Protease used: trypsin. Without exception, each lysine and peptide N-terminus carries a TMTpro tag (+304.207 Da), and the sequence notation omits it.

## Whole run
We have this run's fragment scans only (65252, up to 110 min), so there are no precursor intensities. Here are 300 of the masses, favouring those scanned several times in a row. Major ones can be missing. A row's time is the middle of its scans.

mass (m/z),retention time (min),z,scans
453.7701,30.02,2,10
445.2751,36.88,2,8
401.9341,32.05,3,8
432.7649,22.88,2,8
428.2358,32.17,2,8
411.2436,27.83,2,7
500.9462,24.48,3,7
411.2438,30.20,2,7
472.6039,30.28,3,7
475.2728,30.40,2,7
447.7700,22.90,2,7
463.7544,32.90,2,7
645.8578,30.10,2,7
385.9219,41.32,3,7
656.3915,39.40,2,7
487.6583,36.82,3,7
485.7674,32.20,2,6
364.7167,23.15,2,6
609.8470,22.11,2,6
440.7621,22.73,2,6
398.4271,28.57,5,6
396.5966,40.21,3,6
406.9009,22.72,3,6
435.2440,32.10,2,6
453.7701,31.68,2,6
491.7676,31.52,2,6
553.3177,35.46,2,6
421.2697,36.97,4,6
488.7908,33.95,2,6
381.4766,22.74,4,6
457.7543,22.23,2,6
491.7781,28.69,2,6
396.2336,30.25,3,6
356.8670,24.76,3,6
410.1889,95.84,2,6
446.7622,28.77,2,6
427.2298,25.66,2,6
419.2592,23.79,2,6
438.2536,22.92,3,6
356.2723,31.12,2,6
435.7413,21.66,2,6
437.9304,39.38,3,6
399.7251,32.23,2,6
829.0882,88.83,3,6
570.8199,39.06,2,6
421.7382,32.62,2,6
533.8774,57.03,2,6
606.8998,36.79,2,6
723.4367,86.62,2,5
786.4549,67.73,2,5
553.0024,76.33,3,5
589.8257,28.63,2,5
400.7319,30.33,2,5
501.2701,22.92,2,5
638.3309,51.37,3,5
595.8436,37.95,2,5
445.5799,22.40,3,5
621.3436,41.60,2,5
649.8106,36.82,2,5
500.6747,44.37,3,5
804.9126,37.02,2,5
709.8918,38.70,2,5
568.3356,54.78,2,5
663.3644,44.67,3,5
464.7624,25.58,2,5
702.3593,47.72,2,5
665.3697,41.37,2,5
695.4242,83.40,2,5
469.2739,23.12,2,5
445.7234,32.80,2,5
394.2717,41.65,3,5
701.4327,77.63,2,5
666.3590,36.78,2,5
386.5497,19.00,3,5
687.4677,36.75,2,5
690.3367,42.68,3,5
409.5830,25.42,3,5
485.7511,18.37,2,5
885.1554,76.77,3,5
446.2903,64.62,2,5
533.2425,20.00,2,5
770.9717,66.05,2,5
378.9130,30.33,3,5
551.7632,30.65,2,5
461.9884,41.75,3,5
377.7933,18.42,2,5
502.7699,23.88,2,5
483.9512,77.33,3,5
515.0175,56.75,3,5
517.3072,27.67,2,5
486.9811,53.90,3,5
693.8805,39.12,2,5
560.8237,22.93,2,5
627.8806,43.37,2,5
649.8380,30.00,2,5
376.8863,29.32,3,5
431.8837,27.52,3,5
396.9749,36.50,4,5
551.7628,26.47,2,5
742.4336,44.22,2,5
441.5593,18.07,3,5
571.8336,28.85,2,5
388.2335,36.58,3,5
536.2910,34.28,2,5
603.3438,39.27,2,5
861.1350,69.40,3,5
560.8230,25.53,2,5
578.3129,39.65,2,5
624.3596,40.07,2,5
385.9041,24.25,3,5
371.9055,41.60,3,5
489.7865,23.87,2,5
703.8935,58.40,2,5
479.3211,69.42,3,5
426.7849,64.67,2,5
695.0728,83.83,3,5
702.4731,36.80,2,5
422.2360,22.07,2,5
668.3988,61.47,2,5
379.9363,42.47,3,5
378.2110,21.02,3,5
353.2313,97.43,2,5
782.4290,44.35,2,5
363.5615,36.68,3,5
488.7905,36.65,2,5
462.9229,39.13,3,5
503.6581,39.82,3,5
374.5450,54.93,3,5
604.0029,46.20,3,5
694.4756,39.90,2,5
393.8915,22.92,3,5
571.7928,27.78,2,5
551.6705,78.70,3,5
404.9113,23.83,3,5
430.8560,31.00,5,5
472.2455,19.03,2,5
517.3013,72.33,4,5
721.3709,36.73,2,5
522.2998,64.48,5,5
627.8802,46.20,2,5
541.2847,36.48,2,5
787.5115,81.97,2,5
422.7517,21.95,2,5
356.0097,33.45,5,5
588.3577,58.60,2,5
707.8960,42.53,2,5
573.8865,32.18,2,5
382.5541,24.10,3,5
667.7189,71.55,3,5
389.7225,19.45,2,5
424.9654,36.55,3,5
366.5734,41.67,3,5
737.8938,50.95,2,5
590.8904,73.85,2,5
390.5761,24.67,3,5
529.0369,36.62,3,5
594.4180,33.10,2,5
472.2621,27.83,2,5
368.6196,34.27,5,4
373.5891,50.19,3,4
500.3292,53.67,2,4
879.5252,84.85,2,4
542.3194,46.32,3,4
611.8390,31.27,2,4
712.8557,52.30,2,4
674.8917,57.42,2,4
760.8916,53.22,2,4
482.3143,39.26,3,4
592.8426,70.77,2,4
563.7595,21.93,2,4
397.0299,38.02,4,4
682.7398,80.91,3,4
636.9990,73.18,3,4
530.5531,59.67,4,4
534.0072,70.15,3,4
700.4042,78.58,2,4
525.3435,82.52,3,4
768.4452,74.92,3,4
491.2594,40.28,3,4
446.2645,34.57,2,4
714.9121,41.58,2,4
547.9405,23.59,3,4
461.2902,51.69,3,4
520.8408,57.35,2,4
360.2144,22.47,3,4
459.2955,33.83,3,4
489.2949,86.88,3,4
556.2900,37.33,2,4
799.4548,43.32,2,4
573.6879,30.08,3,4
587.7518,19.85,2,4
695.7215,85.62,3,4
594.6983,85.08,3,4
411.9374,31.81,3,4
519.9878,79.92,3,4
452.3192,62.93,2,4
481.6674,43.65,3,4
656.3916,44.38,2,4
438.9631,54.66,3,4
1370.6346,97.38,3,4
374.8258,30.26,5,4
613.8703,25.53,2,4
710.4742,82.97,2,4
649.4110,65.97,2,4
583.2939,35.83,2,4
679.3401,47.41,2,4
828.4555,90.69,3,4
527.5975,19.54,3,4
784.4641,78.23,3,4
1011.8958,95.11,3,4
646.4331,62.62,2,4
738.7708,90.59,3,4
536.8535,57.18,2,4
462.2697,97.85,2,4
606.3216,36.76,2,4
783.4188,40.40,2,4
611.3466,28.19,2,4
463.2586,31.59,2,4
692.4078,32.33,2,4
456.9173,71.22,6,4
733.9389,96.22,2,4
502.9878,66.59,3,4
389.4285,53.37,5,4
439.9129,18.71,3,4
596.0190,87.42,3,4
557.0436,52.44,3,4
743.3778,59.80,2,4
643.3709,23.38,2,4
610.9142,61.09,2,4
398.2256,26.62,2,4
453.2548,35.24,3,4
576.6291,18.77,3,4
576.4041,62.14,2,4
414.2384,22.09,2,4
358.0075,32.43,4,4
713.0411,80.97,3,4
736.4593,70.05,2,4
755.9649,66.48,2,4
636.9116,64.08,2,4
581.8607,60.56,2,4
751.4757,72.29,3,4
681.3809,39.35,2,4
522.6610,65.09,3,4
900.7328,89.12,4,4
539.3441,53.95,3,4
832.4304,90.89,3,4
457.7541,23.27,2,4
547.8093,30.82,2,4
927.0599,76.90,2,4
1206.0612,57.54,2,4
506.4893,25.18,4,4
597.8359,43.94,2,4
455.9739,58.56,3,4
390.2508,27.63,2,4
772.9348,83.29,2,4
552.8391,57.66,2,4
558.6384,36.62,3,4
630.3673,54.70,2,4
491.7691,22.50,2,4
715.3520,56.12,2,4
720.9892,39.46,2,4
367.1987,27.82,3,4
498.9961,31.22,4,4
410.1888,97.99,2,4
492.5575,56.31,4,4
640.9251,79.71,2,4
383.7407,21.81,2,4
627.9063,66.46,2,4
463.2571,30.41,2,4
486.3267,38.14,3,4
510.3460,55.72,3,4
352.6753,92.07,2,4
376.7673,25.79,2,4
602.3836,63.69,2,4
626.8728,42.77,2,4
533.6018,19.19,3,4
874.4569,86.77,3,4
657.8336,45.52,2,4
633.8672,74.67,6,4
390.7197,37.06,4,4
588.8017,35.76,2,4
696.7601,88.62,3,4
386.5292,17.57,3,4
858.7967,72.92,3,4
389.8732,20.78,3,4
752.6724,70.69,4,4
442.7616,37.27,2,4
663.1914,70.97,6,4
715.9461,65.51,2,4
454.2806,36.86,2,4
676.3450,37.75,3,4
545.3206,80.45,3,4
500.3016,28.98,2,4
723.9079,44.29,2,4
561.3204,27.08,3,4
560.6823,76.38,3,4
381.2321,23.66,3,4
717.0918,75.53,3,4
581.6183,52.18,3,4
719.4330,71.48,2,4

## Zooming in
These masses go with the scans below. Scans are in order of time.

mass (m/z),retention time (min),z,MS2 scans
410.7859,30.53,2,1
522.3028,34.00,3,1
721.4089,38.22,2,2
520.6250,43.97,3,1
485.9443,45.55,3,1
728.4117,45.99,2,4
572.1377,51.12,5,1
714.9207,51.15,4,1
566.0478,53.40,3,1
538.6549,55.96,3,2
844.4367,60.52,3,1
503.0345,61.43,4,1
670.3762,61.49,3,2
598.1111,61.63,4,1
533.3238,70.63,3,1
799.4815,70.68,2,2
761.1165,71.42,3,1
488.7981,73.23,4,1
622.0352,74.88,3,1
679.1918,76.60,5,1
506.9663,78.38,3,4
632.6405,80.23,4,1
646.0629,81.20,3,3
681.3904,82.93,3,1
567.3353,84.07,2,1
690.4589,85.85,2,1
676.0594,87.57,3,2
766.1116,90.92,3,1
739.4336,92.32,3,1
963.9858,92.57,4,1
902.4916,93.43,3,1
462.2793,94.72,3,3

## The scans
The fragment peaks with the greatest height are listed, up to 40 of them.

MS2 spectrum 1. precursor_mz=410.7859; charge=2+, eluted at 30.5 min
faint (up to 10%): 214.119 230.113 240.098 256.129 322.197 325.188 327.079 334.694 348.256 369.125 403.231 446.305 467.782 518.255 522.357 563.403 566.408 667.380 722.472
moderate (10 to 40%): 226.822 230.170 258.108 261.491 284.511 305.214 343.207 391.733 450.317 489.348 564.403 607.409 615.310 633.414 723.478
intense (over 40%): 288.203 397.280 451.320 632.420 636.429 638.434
Leading candidate: unknown

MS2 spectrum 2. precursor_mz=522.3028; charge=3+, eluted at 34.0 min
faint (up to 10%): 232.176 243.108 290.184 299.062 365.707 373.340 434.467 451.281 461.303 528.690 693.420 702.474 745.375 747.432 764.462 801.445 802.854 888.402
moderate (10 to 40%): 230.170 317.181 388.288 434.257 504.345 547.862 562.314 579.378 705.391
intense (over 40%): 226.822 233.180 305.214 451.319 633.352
Leading candidate: EQAPAANQK - high, 99%
Ion assignments: NQ internal 243.108, intact tag 305.214, b1 434.257, y1 451.319, b2 562.314, y2 579.378, b3 633.352, y3 693.420, y4-17 747.432, y4 764.462, b5 801.445

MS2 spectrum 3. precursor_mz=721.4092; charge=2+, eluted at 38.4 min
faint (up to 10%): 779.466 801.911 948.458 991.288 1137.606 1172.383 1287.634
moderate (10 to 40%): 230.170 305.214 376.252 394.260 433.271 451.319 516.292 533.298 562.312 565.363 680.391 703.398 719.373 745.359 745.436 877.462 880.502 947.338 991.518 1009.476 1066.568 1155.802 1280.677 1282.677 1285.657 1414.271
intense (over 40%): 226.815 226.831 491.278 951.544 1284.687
Leading candidate: AN[Deamidated]ATVDNK - high, 99%
Ion assignments: intact tag 305.214, b1 376.252, y1 451.319, b2 491.278, b3 562.312, y2 565.363, y3 680.391, y4 779.466, b6 877.462, y5 880.502, y6 951.544, b7 991.518, y7 1066.568

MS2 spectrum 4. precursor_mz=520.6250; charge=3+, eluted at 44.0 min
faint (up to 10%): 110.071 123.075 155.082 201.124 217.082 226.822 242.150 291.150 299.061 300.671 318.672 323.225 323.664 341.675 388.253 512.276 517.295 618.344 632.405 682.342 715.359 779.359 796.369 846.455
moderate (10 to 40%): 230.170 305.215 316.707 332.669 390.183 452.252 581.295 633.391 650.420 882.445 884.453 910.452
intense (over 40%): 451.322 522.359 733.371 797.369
Leading candidate: M[Oxidation]ETDLQAK - high, 99%
Ion assignments: TD internal 217.082, LQ internal 242.150, intact tag 305.215, y1 451.322, b1 452.252, b2-64 517.295, y2 522.359, b2 581.295, b3-64 618.344, y3-18 632.405, y3-17 633.391, y3 650.420, b3 682.342, b4-64 733.371, b4-18 779.359, b4 797.369, b5-64 846.455, b5 910.452

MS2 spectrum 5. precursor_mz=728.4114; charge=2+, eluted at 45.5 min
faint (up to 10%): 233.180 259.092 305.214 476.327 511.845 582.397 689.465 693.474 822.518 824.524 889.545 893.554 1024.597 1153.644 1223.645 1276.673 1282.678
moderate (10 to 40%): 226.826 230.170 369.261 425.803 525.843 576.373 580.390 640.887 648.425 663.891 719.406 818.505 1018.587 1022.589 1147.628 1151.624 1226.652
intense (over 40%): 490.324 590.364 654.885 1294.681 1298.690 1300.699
Leading candidate: KLEAEEE - low, 55% or KIEAEEE - very low, 35%
The sequence fits with Ile and with Leu.
Ion assignments, assuming the first: y2-18 259.092, intact tag 305.214, b4(2+) 525.843, b5(2+) 590.364, b6(2+) 654.885, parent-18(2+) 719.406

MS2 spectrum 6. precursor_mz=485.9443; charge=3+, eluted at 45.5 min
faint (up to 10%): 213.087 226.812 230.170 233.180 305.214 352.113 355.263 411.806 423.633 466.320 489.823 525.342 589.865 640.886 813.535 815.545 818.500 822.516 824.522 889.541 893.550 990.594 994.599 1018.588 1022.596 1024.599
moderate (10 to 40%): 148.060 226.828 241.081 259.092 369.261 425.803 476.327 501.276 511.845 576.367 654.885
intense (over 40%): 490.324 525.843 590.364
Leading candidate: KLEAEEE - low, 60% or KIEAEEE - very low, 35%
The sequence fits with Ile and with Leu.
Ion assignments, assuming the first: y1 148.060, y2-18 259.092, intact tag 305.214, b1(2+) 369.261, b2(2+) 425.803, b3(2+) 490.324, b4(2+) 525.843, b5(2+) 590.364, b6(2+) 654.885

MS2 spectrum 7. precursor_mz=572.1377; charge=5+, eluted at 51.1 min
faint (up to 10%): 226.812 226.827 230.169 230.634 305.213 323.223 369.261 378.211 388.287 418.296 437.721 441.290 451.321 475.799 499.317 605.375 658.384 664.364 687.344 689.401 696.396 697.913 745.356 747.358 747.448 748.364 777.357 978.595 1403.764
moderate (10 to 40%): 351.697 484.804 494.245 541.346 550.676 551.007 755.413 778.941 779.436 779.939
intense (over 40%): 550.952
Leading candidate: KGSSLQQGFQKPAQAVNR - fairly high, 90%
Ion assignments: intact tag 305.213, b1(2+) 369.261, y7(2+) 378.211, b3(2+) 441.290, b4-18(2+) 475.799, b4(2+) 484.804, b5(2+) 541.346, b6(2+) 605.375, y9(2+) 658.384, b8-17(2+) 689.401, b8(2+) 697.913, y7 755.413

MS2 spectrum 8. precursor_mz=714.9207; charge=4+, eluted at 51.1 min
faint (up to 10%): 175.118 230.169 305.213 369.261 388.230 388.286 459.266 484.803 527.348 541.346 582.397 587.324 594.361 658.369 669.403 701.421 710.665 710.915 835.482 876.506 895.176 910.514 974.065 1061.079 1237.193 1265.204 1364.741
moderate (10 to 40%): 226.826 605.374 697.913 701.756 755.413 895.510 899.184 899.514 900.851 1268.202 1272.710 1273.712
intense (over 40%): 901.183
The same neutral mass as scan 7, at another charge and at about the same time. Recurring here: that scan's b1(2+), b4(2+), b5(2+), b6(2+), b8(2+) and y7.
Leading candidate: KGSSLQQGFQKPAQAVNR - high, 99%
Ion assignments: y1 175.118, intact tag 305.213, b1(2+) 369.261, y3 388.230, y4 459.266, b4(2+) 484.803, b5(2+) 541.346, y5 587.324, y8(2+) 594.361, b6(2+) 605.374, b7(2+) 669.403, b8(2+) 697.913, b11(3+) 701.421, b11(3+) isotope 701.756, parent-17(4+) 710.665, parent-17(4+) isotope 710.915, y7 755.413, b10(2+) 835.482

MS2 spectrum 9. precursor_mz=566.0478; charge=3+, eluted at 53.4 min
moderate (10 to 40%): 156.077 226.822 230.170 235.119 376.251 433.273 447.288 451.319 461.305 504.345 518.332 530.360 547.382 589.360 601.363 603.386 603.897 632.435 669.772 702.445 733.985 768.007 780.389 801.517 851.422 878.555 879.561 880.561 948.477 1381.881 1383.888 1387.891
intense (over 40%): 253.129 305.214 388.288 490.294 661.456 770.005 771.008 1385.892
Leading candidate: QGIKPLK - high, 99%
Ion assignments: intact tag 305.214, b1 433.273, y1 451.319, b2 490.294, y4(2+) 547.382, y6(2+) 632.435, y3 661.456

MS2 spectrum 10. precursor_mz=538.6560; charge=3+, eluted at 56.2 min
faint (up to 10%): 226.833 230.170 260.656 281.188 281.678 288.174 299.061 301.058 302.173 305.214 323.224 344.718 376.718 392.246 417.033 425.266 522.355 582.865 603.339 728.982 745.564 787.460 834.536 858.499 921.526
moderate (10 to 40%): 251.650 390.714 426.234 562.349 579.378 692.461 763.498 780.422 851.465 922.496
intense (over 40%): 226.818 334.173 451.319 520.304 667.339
Leading candidate: SQM[Oxidation]LAALQK - high, 99%
Ion assignments: y2-17(2+) 281.678, intact tag 305.214, b1 392.246, y1 451.319, b2 520.304, y2-17 562.349, y2 579.378, b3-64 603.339, b3 667.339, y3 692.461, y4 763.498, b4 780.422, b5-64 787.460, y5 834.536, b5 851.465, b6-64 858.499, b6 922.496

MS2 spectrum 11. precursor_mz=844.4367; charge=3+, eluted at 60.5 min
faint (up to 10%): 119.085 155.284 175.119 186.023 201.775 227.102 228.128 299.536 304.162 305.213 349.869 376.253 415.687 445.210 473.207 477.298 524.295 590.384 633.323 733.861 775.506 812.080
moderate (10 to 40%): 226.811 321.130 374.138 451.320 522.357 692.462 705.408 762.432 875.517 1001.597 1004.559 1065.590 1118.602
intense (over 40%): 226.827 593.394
Leading candidate: ATIDGLENM[Oxidation]NSPEM[Oxidation]VAAK - high, 99%
Ion assignments: PE internal 227.102, intact tag 305.213, PEM[Oxidation] internal 374.138, b1 376.253, y1 451.320, PEM[Oxidation]V internal 473.207, b2 477.298, y2 522.357, y7-18(2+) 524.295, b3 590.384, y3 593.394, y4 692.462, b4 705.408, b5 762.432, b6 875.517, y7-64 1001.597, b7 1004.559, y7 1065.590, b8 1118.602

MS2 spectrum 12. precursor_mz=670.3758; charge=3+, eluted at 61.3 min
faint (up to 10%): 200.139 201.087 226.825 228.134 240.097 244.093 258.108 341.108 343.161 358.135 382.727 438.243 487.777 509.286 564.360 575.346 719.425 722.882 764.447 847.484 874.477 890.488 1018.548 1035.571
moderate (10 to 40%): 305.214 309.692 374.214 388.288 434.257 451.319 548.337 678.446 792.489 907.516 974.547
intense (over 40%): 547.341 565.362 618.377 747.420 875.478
Leading candidate: ELAEQVQDNINK - high, 99%
Ion assignments: QV-28 internal 200.139, AE internal 201.087, QV internal 228.134, EQ-18 internal 240.097, QD internal 244.093, EQ internal 258.108, intact tag 305.214, VQD internal 343.161, QDN internal 358.135, b1 434.257, y1 451.319, y6-18(2+) 509.286, b2 547.341, y2-17 548.337, y2 565.362, b3 618.377, y3 678.446, a4 719.425, y10-18(2+) 722.882, b4 747.420, y4 792.489, a5 847.484, b5 875.478, y5-17 890.488, y5 907.516, b6 974.547, y6-17 1018.548, y6 1035.571

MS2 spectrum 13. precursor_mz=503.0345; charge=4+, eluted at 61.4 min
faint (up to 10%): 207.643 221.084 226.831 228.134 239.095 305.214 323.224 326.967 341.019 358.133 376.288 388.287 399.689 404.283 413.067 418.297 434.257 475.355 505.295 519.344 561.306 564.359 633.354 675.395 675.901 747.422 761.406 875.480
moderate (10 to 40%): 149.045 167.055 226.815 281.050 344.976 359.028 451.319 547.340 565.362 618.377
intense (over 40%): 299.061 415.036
Same neutral mass as scan 12, at another charge and at about the same time. The peaks in common include that scan's b1, b2, b3, b4, b5, y1 and y2.
Leading candidate: ELAEQVQDNINK - high, 99%
Ion assignments: intact tag 305.214, b1 434.257, y1 451.319, a2 519.344, b2 547.340, y2 565.362, b3 618.377, b4 747.422, b5 875.480

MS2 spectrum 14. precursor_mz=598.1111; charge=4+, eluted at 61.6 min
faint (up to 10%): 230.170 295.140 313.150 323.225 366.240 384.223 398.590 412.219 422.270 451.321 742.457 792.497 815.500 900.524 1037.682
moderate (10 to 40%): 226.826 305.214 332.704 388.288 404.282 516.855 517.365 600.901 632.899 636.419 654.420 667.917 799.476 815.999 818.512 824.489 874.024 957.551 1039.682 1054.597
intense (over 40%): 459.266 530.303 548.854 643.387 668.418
Leading candidate: VIM[Oxidation]KPAAPGTGVIAGGAVR - high, 99%
Ion assignments: intact tag 305.214, PGTG internal 313.150, b1 404.282, PGTGV internal 412.219, y5 459.266, b2 517.365, y6 530.303, b4(2+) 548.854, b6(2+) 632.899, y7 643.387, b7(2+) 668.418, y8 742.457, y9 799.476, b11(2+) 824.489, b12(2+) 874.024, y10 900.524, y11 957.551, y12 1054.597

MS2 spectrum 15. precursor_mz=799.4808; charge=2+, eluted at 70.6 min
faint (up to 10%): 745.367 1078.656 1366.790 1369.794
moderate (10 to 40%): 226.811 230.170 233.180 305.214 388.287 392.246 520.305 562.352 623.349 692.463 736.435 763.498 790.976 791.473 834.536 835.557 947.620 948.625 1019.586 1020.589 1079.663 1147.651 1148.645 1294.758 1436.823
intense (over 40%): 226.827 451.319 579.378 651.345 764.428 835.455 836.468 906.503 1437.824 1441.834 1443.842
Against scan 10, the neutral mass is about 16.00 Da lighter. The peaks in common include scan 10's b1, b2, y1, y2, y3, y4 and y5. Moved by the same mass: that scan's b3 to 651.345, b4 to 764.428, b6 to 906.503.
Leading candidate: SQMLAALQK - high, 99%
Ion assignments: intact tag 305.214, b1 392.246, y1 451.319, b2 520.305, y2-17 562.352, y2 579.378, a3 623.349, b3 651.345, y3 692.463, a4 736.435, y4 763.498, b4 764.428, parent-17(2+) 790.976, parent-17(2+) isotope 791.473, y5 834.536, b6 906.503, y6 947.620, y6 isotope 948.625, b7 1019.586, y7 1078.656, b8 1147.651

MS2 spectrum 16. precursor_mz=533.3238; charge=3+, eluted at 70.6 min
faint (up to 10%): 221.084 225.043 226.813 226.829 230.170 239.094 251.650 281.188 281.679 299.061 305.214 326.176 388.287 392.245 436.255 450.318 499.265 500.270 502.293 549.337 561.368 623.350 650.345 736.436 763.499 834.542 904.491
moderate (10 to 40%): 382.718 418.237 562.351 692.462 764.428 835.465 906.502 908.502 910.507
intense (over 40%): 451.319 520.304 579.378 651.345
The same neutral mass as scan 15, at another charge and at about the same time. The peaks in common include that scan's b3, b4, b6, y1, y2, y3, y4 and y5.
Leading candidate: SQMLAALQK - high, 99%
Ion assignments: y2-17(2+) 281.679, intact tag 305.214, b1 392.245, y1 451.319, b2-18 502.293, b2 520.304, y2-18 561.368, y2-17 562.351, y2 579.378, a3 623.350, b3 651.345, y3 692.462, a4 736.436, y4 763.499, b4 764.428, y5 834.542, b5 835.465, b6 906.502

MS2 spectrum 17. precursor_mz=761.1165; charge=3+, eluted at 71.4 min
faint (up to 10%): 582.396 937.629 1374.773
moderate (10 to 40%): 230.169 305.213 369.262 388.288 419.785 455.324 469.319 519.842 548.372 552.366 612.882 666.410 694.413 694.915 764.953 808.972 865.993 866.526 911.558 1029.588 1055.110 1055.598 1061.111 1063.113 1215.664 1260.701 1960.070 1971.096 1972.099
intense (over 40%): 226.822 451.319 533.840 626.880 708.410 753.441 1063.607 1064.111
Leading candidate: KTVEWYLSNTK - high, 99%
Ion assignments: intact tag 305.213, b1(2+) 369.262, b2(2+) 419.785, y1 451.319, b3(2+) 469.319, b4(2+) 533.840, y2 552.366, b5(2+) 626.880, y3 666.410, b6(2+) 708.410, y4 753.441, b7(2+) 764.953, y5 866.526, b3 937.629, y6 1029.588, y7 1215.664

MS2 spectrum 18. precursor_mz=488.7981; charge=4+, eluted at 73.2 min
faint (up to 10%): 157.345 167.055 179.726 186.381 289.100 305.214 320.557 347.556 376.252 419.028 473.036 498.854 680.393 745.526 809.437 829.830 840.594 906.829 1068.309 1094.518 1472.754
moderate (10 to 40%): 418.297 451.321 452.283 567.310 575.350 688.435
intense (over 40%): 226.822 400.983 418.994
Leading candidate: FDLEM[Oxidation]LKK - high, 99%
Ion assignments: intact tag 305.214, y1 451.321, b1 452.283, y3(2+) 498.854, b2 567.310, b3 680.393, b4 809.437

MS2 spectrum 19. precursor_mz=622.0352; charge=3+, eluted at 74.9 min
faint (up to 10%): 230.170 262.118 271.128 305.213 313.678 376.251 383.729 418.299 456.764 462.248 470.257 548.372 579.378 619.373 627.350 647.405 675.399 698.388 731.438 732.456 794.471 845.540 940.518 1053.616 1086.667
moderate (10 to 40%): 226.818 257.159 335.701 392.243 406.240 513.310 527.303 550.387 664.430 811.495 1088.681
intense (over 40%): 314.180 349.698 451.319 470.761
Leading candidate: AHNALELFNVK - high, 99%
Ion assignments: b2(2+) 257.159, FN internal 262.118, intact tag 305.213, b3(2+) 314.180, b4(2+) 349.698, b1 376.251, b5(2+) 406.240, y1 451.319, b6-17(2+) 462.248, b6(2+) 470.761, b2 513.310, b7(2+) 527.303, y2 550.387, y8(2+) 619.373, b3 627.350, y3-17 647.405, y3 664.430, b4 698.388, y4-17 794.471, y4 811.495, b6 940.518

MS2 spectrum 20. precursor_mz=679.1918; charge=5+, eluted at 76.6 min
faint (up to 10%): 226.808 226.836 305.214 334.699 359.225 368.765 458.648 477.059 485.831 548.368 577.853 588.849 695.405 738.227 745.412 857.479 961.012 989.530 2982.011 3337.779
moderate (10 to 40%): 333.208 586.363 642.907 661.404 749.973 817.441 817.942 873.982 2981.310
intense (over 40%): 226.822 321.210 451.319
Leading candidate: PNNKNVNDELM[Oxidation]TLLNSSKK - high, 99%
Ion assignments: intact tag 305.214, y1 451.319, y3(2+) 485.831, y5-17(2+) 577.853, y5(2+) 586.363, b5(2+) 588.849, y6(2+) 642.907, b7(2+) 695.405, y8(2+) 749.973, b9(2+) 817.441, b9(2+) isotope 817.942, b10(2+) 873.982

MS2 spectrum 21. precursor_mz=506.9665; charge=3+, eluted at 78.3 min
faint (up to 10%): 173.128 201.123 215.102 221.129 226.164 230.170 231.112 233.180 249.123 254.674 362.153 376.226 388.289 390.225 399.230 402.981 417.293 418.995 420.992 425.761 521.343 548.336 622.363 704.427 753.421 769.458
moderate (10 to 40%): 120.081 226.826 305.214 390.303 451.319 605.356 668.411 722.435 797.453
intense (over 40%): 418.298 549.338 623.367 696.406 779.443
Leading candidate: LMFTVDGK - high, 99%
Ion assignments: imm(F) 120.081, TV-28 internal 173.128, TV internal 201.123, VD internal 215.102, FT-28 internal 221.129, y1(2+) 226.164, FT-18 internal 231.112, FT internal 249.123, y2(2+) 254.674, intact tag 305.214, a1 390.303, b1 418.298, y1 451.319, a2 521.343, b2 549.338, y3-18 605.356, y3 623.367, a3 668.411, b3 696.406, y4-18 704.427, y4 722.435, a4 769.458, b4-18 779.443, b4 797.453

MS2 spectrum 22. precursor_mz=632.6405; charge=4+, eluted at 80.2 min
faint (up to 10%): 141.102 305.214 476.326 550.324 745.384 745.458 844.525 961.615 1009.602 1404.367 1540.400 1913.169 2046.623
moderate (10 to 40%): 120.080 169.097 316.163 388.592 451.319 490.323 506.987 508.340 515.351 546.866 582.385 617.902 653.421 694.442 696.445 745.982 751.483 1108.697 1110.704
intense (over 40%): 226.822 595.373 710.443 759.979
Leading candidate: EIKIAAANVPAFVSGK - high, 99%
Ion assignments: imm(F) 120.080, PA-28 internal 141.102, PA internal 169.097, intact tag 305.214, PAF internal 316.163, y1 451.319, b3(2+) 490.323, y2 508.340, b4(2+) 546.866, b5(2+) 582.385, y3 595.373, b6(2+) 617.902, b7(2+) 653.421, y4 694.442, b8(2+) 710.443, b9(2+) 759.979, y7 1009.602

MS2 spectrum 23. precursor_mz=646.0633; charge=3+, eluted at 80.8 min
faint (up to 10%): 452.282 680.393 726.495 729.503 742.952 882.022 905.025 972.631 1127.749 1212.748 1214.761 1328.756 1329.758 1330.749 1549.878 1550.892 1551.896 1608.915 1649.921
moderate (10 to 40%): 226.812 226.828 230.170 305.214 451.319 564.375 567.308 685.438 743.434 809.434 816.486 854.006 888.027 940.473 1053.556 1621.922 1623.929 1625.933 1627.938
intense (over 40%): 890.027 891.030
Against scan 18, the neutral mass is about 16.00 Da lighter. Shared peaks include scan 18's b1, b2, b3, b4 and y1.
Leading candidate: FDLEMLKK - high, 99%
Ion assignments: intact tag 305.214, y1 451.319, b1 452.282, y4(2+) 564.375, b2 567.308, b3 680.393, y6(2+) 685.438, y7(2+) 742.952, b7(2+) 743.434, b4 809.434, b5 940.473, b6 1053.556, y4 1127.749

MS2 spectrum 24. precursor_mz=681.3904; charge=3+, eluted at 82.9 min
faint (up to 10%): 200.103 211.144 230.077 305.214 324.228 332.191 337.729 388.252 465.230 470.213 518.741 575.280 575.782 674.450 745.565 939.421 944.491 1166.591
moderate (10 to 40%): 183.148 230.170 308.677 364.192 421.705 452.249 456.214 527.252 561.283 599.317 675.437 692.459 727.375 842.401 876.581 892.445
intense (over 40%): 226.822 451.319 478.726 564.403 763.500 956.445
Leading candidate: M[Oxidation]FQDNPLLAQLK - high, 99%
Ion assignments: PL-28 internal 183.148, AQ internal 200.103, PL internal 211.144, DN internal 230.077, intact tag 305.214, PLL internal 324.228, y1 451.319, b1 452.249, y2 564.403, b2 599.317, y3-18 674.450, y3-17 675.437, y3 692.459, b3 727.375, y4 763.500, b4 842.401, y5 876.581, b5-64 892.445, b5-17 939.421, b5 956.445, b7 1166.591

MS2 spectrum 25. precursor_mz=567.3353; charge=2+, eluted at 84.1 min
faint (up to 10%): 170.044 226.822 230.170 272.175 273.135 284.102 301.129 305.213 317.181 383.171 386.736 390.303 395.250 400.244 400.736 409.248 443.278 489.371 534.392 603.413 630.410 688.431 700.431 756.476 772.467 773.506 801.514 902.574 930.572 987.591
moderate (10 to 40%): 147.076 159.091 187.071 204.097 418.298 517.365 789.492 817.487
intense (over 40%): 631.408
Leading candidate: LVNWIGQ - high, 99%
Ion assignments: y1 147.076, imm(W) 159.091, y2-17 187.071, y2 204.097, NW-28 internal 273.135, NW internal 301.129, intact tag 305.213, y3 317.181, a1 390.303, b1 418.298, a2 489.371, b2 517.365, a3 603.413, b3 631.408, a4 789.492, b4 817.487, a5 902.574, b5 930.572, b6 987.591

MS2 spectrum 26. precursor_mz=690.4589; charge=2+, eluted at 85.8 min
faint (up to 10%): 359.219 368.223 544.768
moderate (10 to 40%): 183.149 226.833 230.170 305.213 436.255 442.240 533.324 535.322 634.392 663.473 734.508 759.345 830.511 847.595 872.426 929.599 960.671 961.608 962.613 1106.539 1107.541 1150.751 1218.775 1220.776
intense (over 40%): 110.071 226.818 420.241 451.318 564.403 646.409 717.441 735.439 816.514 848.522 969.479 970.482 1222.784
Leading candidate: DLLAVLK - high, 99%
Ion assignments: intact tag 305.213, b1 420.241, y1 451.318, b2 533.324, y2 564.403, b3 646.409, y3 663.473, b4 717.441, y4 734.508, b5 816.514, y5 847.595, b6 929.599, y6 960.671

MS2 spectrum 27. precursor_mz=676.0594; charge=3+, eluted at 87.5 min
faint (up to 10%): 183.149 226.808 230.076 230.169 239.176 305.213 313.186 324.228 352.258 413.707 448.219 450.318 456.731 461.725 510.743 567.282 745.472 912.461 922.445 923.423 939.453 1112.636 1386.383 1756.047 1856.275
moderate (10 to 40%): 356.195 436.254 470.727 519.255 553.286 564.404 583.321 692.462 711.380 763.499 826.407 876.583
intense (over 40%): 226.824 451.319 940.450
Compared with scan 24, this peptide measures about 15.99 Da lighter. Shared peaks include that scan's y1, y2, y3, y4 and y5. Shifted by that mass: scan 24's b1 to 436.254, b2 to 583.321, b3 to 711.380, b4 to 826.407, b5 to 940.450.
Leading candidate: MFQDNPLLAQLK - high, 99%
Ion assignments: DN internal 230.076, intact tag 305.213, LAQ internal 313.186, PLL internal 324.228, b1 436.254, y1 451.319, y2 564.404, b2 583.321, y3 692.462, b3 711.380, y4 763.499, b4 826.407, y5 876.583, a5 912.461, b5-18 922.445, b5-17 923.423, b5 940.450

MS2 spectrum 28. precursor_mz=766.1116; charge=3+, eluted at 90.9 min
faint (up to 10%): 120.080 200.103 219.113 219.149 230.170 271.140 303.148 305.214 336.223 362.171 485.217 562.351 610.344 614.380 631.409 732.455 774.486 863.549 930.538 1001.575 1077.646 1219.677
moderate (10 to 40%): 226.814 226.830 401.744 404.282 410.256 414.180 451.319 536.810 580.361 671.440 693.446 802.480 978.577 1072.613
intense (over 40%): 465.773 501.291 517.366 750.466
Leading candidate: VLPGMQAAFVDIGLEK - high, 99%
Ion assignments: imm(F) 120.080, QA internal 200.103, AF internal 219.113, QAA internal 271.140, intact tag 305.214, FVD internal 362.171, b1 404.282, PGMQ internal 414.180, y1 451.319, PGMQA internal 485.217, b2 517.366, y2-18 562.351, y2 580.361, b4 671.440, y3 693.446, y4-18 732.455, y4 750.466, a5 774.486, b5 802.480, y5 863.549, b6 930.538, y6 978.577, b7 1001.575, b8 1072.613, y7 1077.646, b9 1219.677

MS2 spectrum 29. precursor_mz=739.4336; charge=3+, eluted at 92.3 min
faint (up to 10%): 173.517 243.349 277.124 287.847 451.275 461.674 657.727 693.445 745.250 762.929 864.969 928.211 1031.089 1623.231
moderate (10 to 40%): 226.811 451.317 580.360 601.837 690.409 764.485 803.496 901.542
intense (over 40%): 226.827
Leading candidate: ALSNIVDNAIHALEK - high, 99%
Ion assignments: y5(2+) 451.275, y1 451.317, y2 580.360, b4 690.409, y3 693.445, y4 764.485, b5 803.496, y5 901.542

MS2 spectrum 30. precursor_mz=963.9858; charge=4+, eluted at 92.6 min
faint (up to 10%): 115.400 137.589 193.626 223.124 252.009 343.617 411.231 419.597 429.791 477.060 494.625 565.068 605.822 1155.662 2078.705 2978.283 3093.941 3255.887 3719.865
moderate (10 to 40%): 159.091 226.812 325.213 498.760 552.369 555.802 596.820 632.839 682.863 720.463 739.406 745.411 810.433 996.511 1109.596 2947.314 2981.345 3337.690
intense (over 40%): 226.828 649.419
Leading candidate: YVAGDWLTATLSTYNQAAYGAFGEDYAPTK - low, 60%
Ion assignments: imm(W) 159.091, y3(2+) 325.213, y2 552.369, y3 649.419, y4 720.463, b5 810.433, b6 996.511, b7 1109.596

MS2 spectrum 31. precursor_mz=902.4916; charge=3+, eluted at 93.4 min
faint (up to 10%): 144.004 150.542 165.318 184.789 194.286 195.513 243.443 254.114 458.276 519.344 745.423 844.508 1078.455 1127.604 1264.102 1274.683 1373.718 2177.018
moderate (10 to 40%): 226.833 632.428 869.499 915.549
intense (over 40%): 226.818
Leading candidate: LTLPDAPSSFVFQEPNLLAWR - fairly high, 90%
Ion assignments: b2 519.344, b3 632.428, b5 844.508, y7 869.499, b6 915.549

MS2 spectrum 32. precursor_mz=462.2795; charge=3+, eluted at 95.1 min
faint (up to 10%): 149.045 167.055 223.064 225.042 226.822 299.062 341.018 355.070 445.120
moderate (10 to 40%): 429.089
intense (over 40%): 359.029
Leading candidate: no peptide assigned

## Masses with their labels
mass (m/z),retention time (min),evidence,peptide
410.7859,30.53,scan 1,unassigned
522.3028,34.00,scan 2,EQAPAANQK
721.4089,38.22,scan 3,AN[Deamidated]ATVDNK
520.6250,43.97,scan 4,M[Oxidation]ETDLQAK
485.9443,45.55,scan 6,KLEAEEE (I or L uncertain)
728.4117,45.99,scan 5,KLEAEEE (I or L uncertain)
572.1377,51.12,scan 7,KGSSLQQGFQKPAQAVNR
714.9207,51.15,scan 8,KGSSLQQGFQKPAQAVNR
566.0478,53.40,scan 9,QGIKPLK
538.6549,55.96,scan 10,SQM[Oxidation]LAALQK
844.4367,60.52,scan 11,ATIDGLENM[Oxidation]NSPEM[Oxidation]VAAK
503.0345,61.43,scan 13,ELAEQVQDNINK
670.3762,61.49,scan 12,ELAEQVQDNINK
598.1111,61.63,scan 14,VIM[Oxidation]KPAAPGTGVIAGGAVR
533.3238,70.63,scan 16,SQMLAALQK
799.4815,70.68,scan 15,SQMLAALQK
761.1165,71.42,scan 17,KTVEWYLSNTK
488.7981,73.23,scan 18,FDLEM[Oxidation]LKK
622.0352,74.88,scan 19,AHNALELFNVK
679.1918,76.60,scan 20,PNNKNVNDELM[Oxidation]TLLNSSKK
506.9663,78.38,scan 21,LMFTVDGK
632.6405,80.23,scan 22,EIKIAAANVPAFVSGK
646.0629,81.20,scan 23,FDLEMLKK
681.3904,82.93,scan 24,M[Oxidation]FQDNPLLAQLK
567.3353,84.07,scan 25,LVNWIGQ
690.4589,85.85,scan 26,DLLAVLK
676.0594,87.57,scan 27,MFQDNPLLAQLK
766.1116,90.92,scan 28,VLPGMQAAFVDIGLEK
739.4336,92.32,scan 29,ALSNIVDNAIHALEK
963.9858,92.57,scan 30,YVAGDWLTATLSTYNQAAYGAFGEDYAPTK (uncertain)
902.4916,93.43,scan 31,LTLPDAPSSFVFQEPNLLAWR
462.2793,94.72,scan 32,unassigned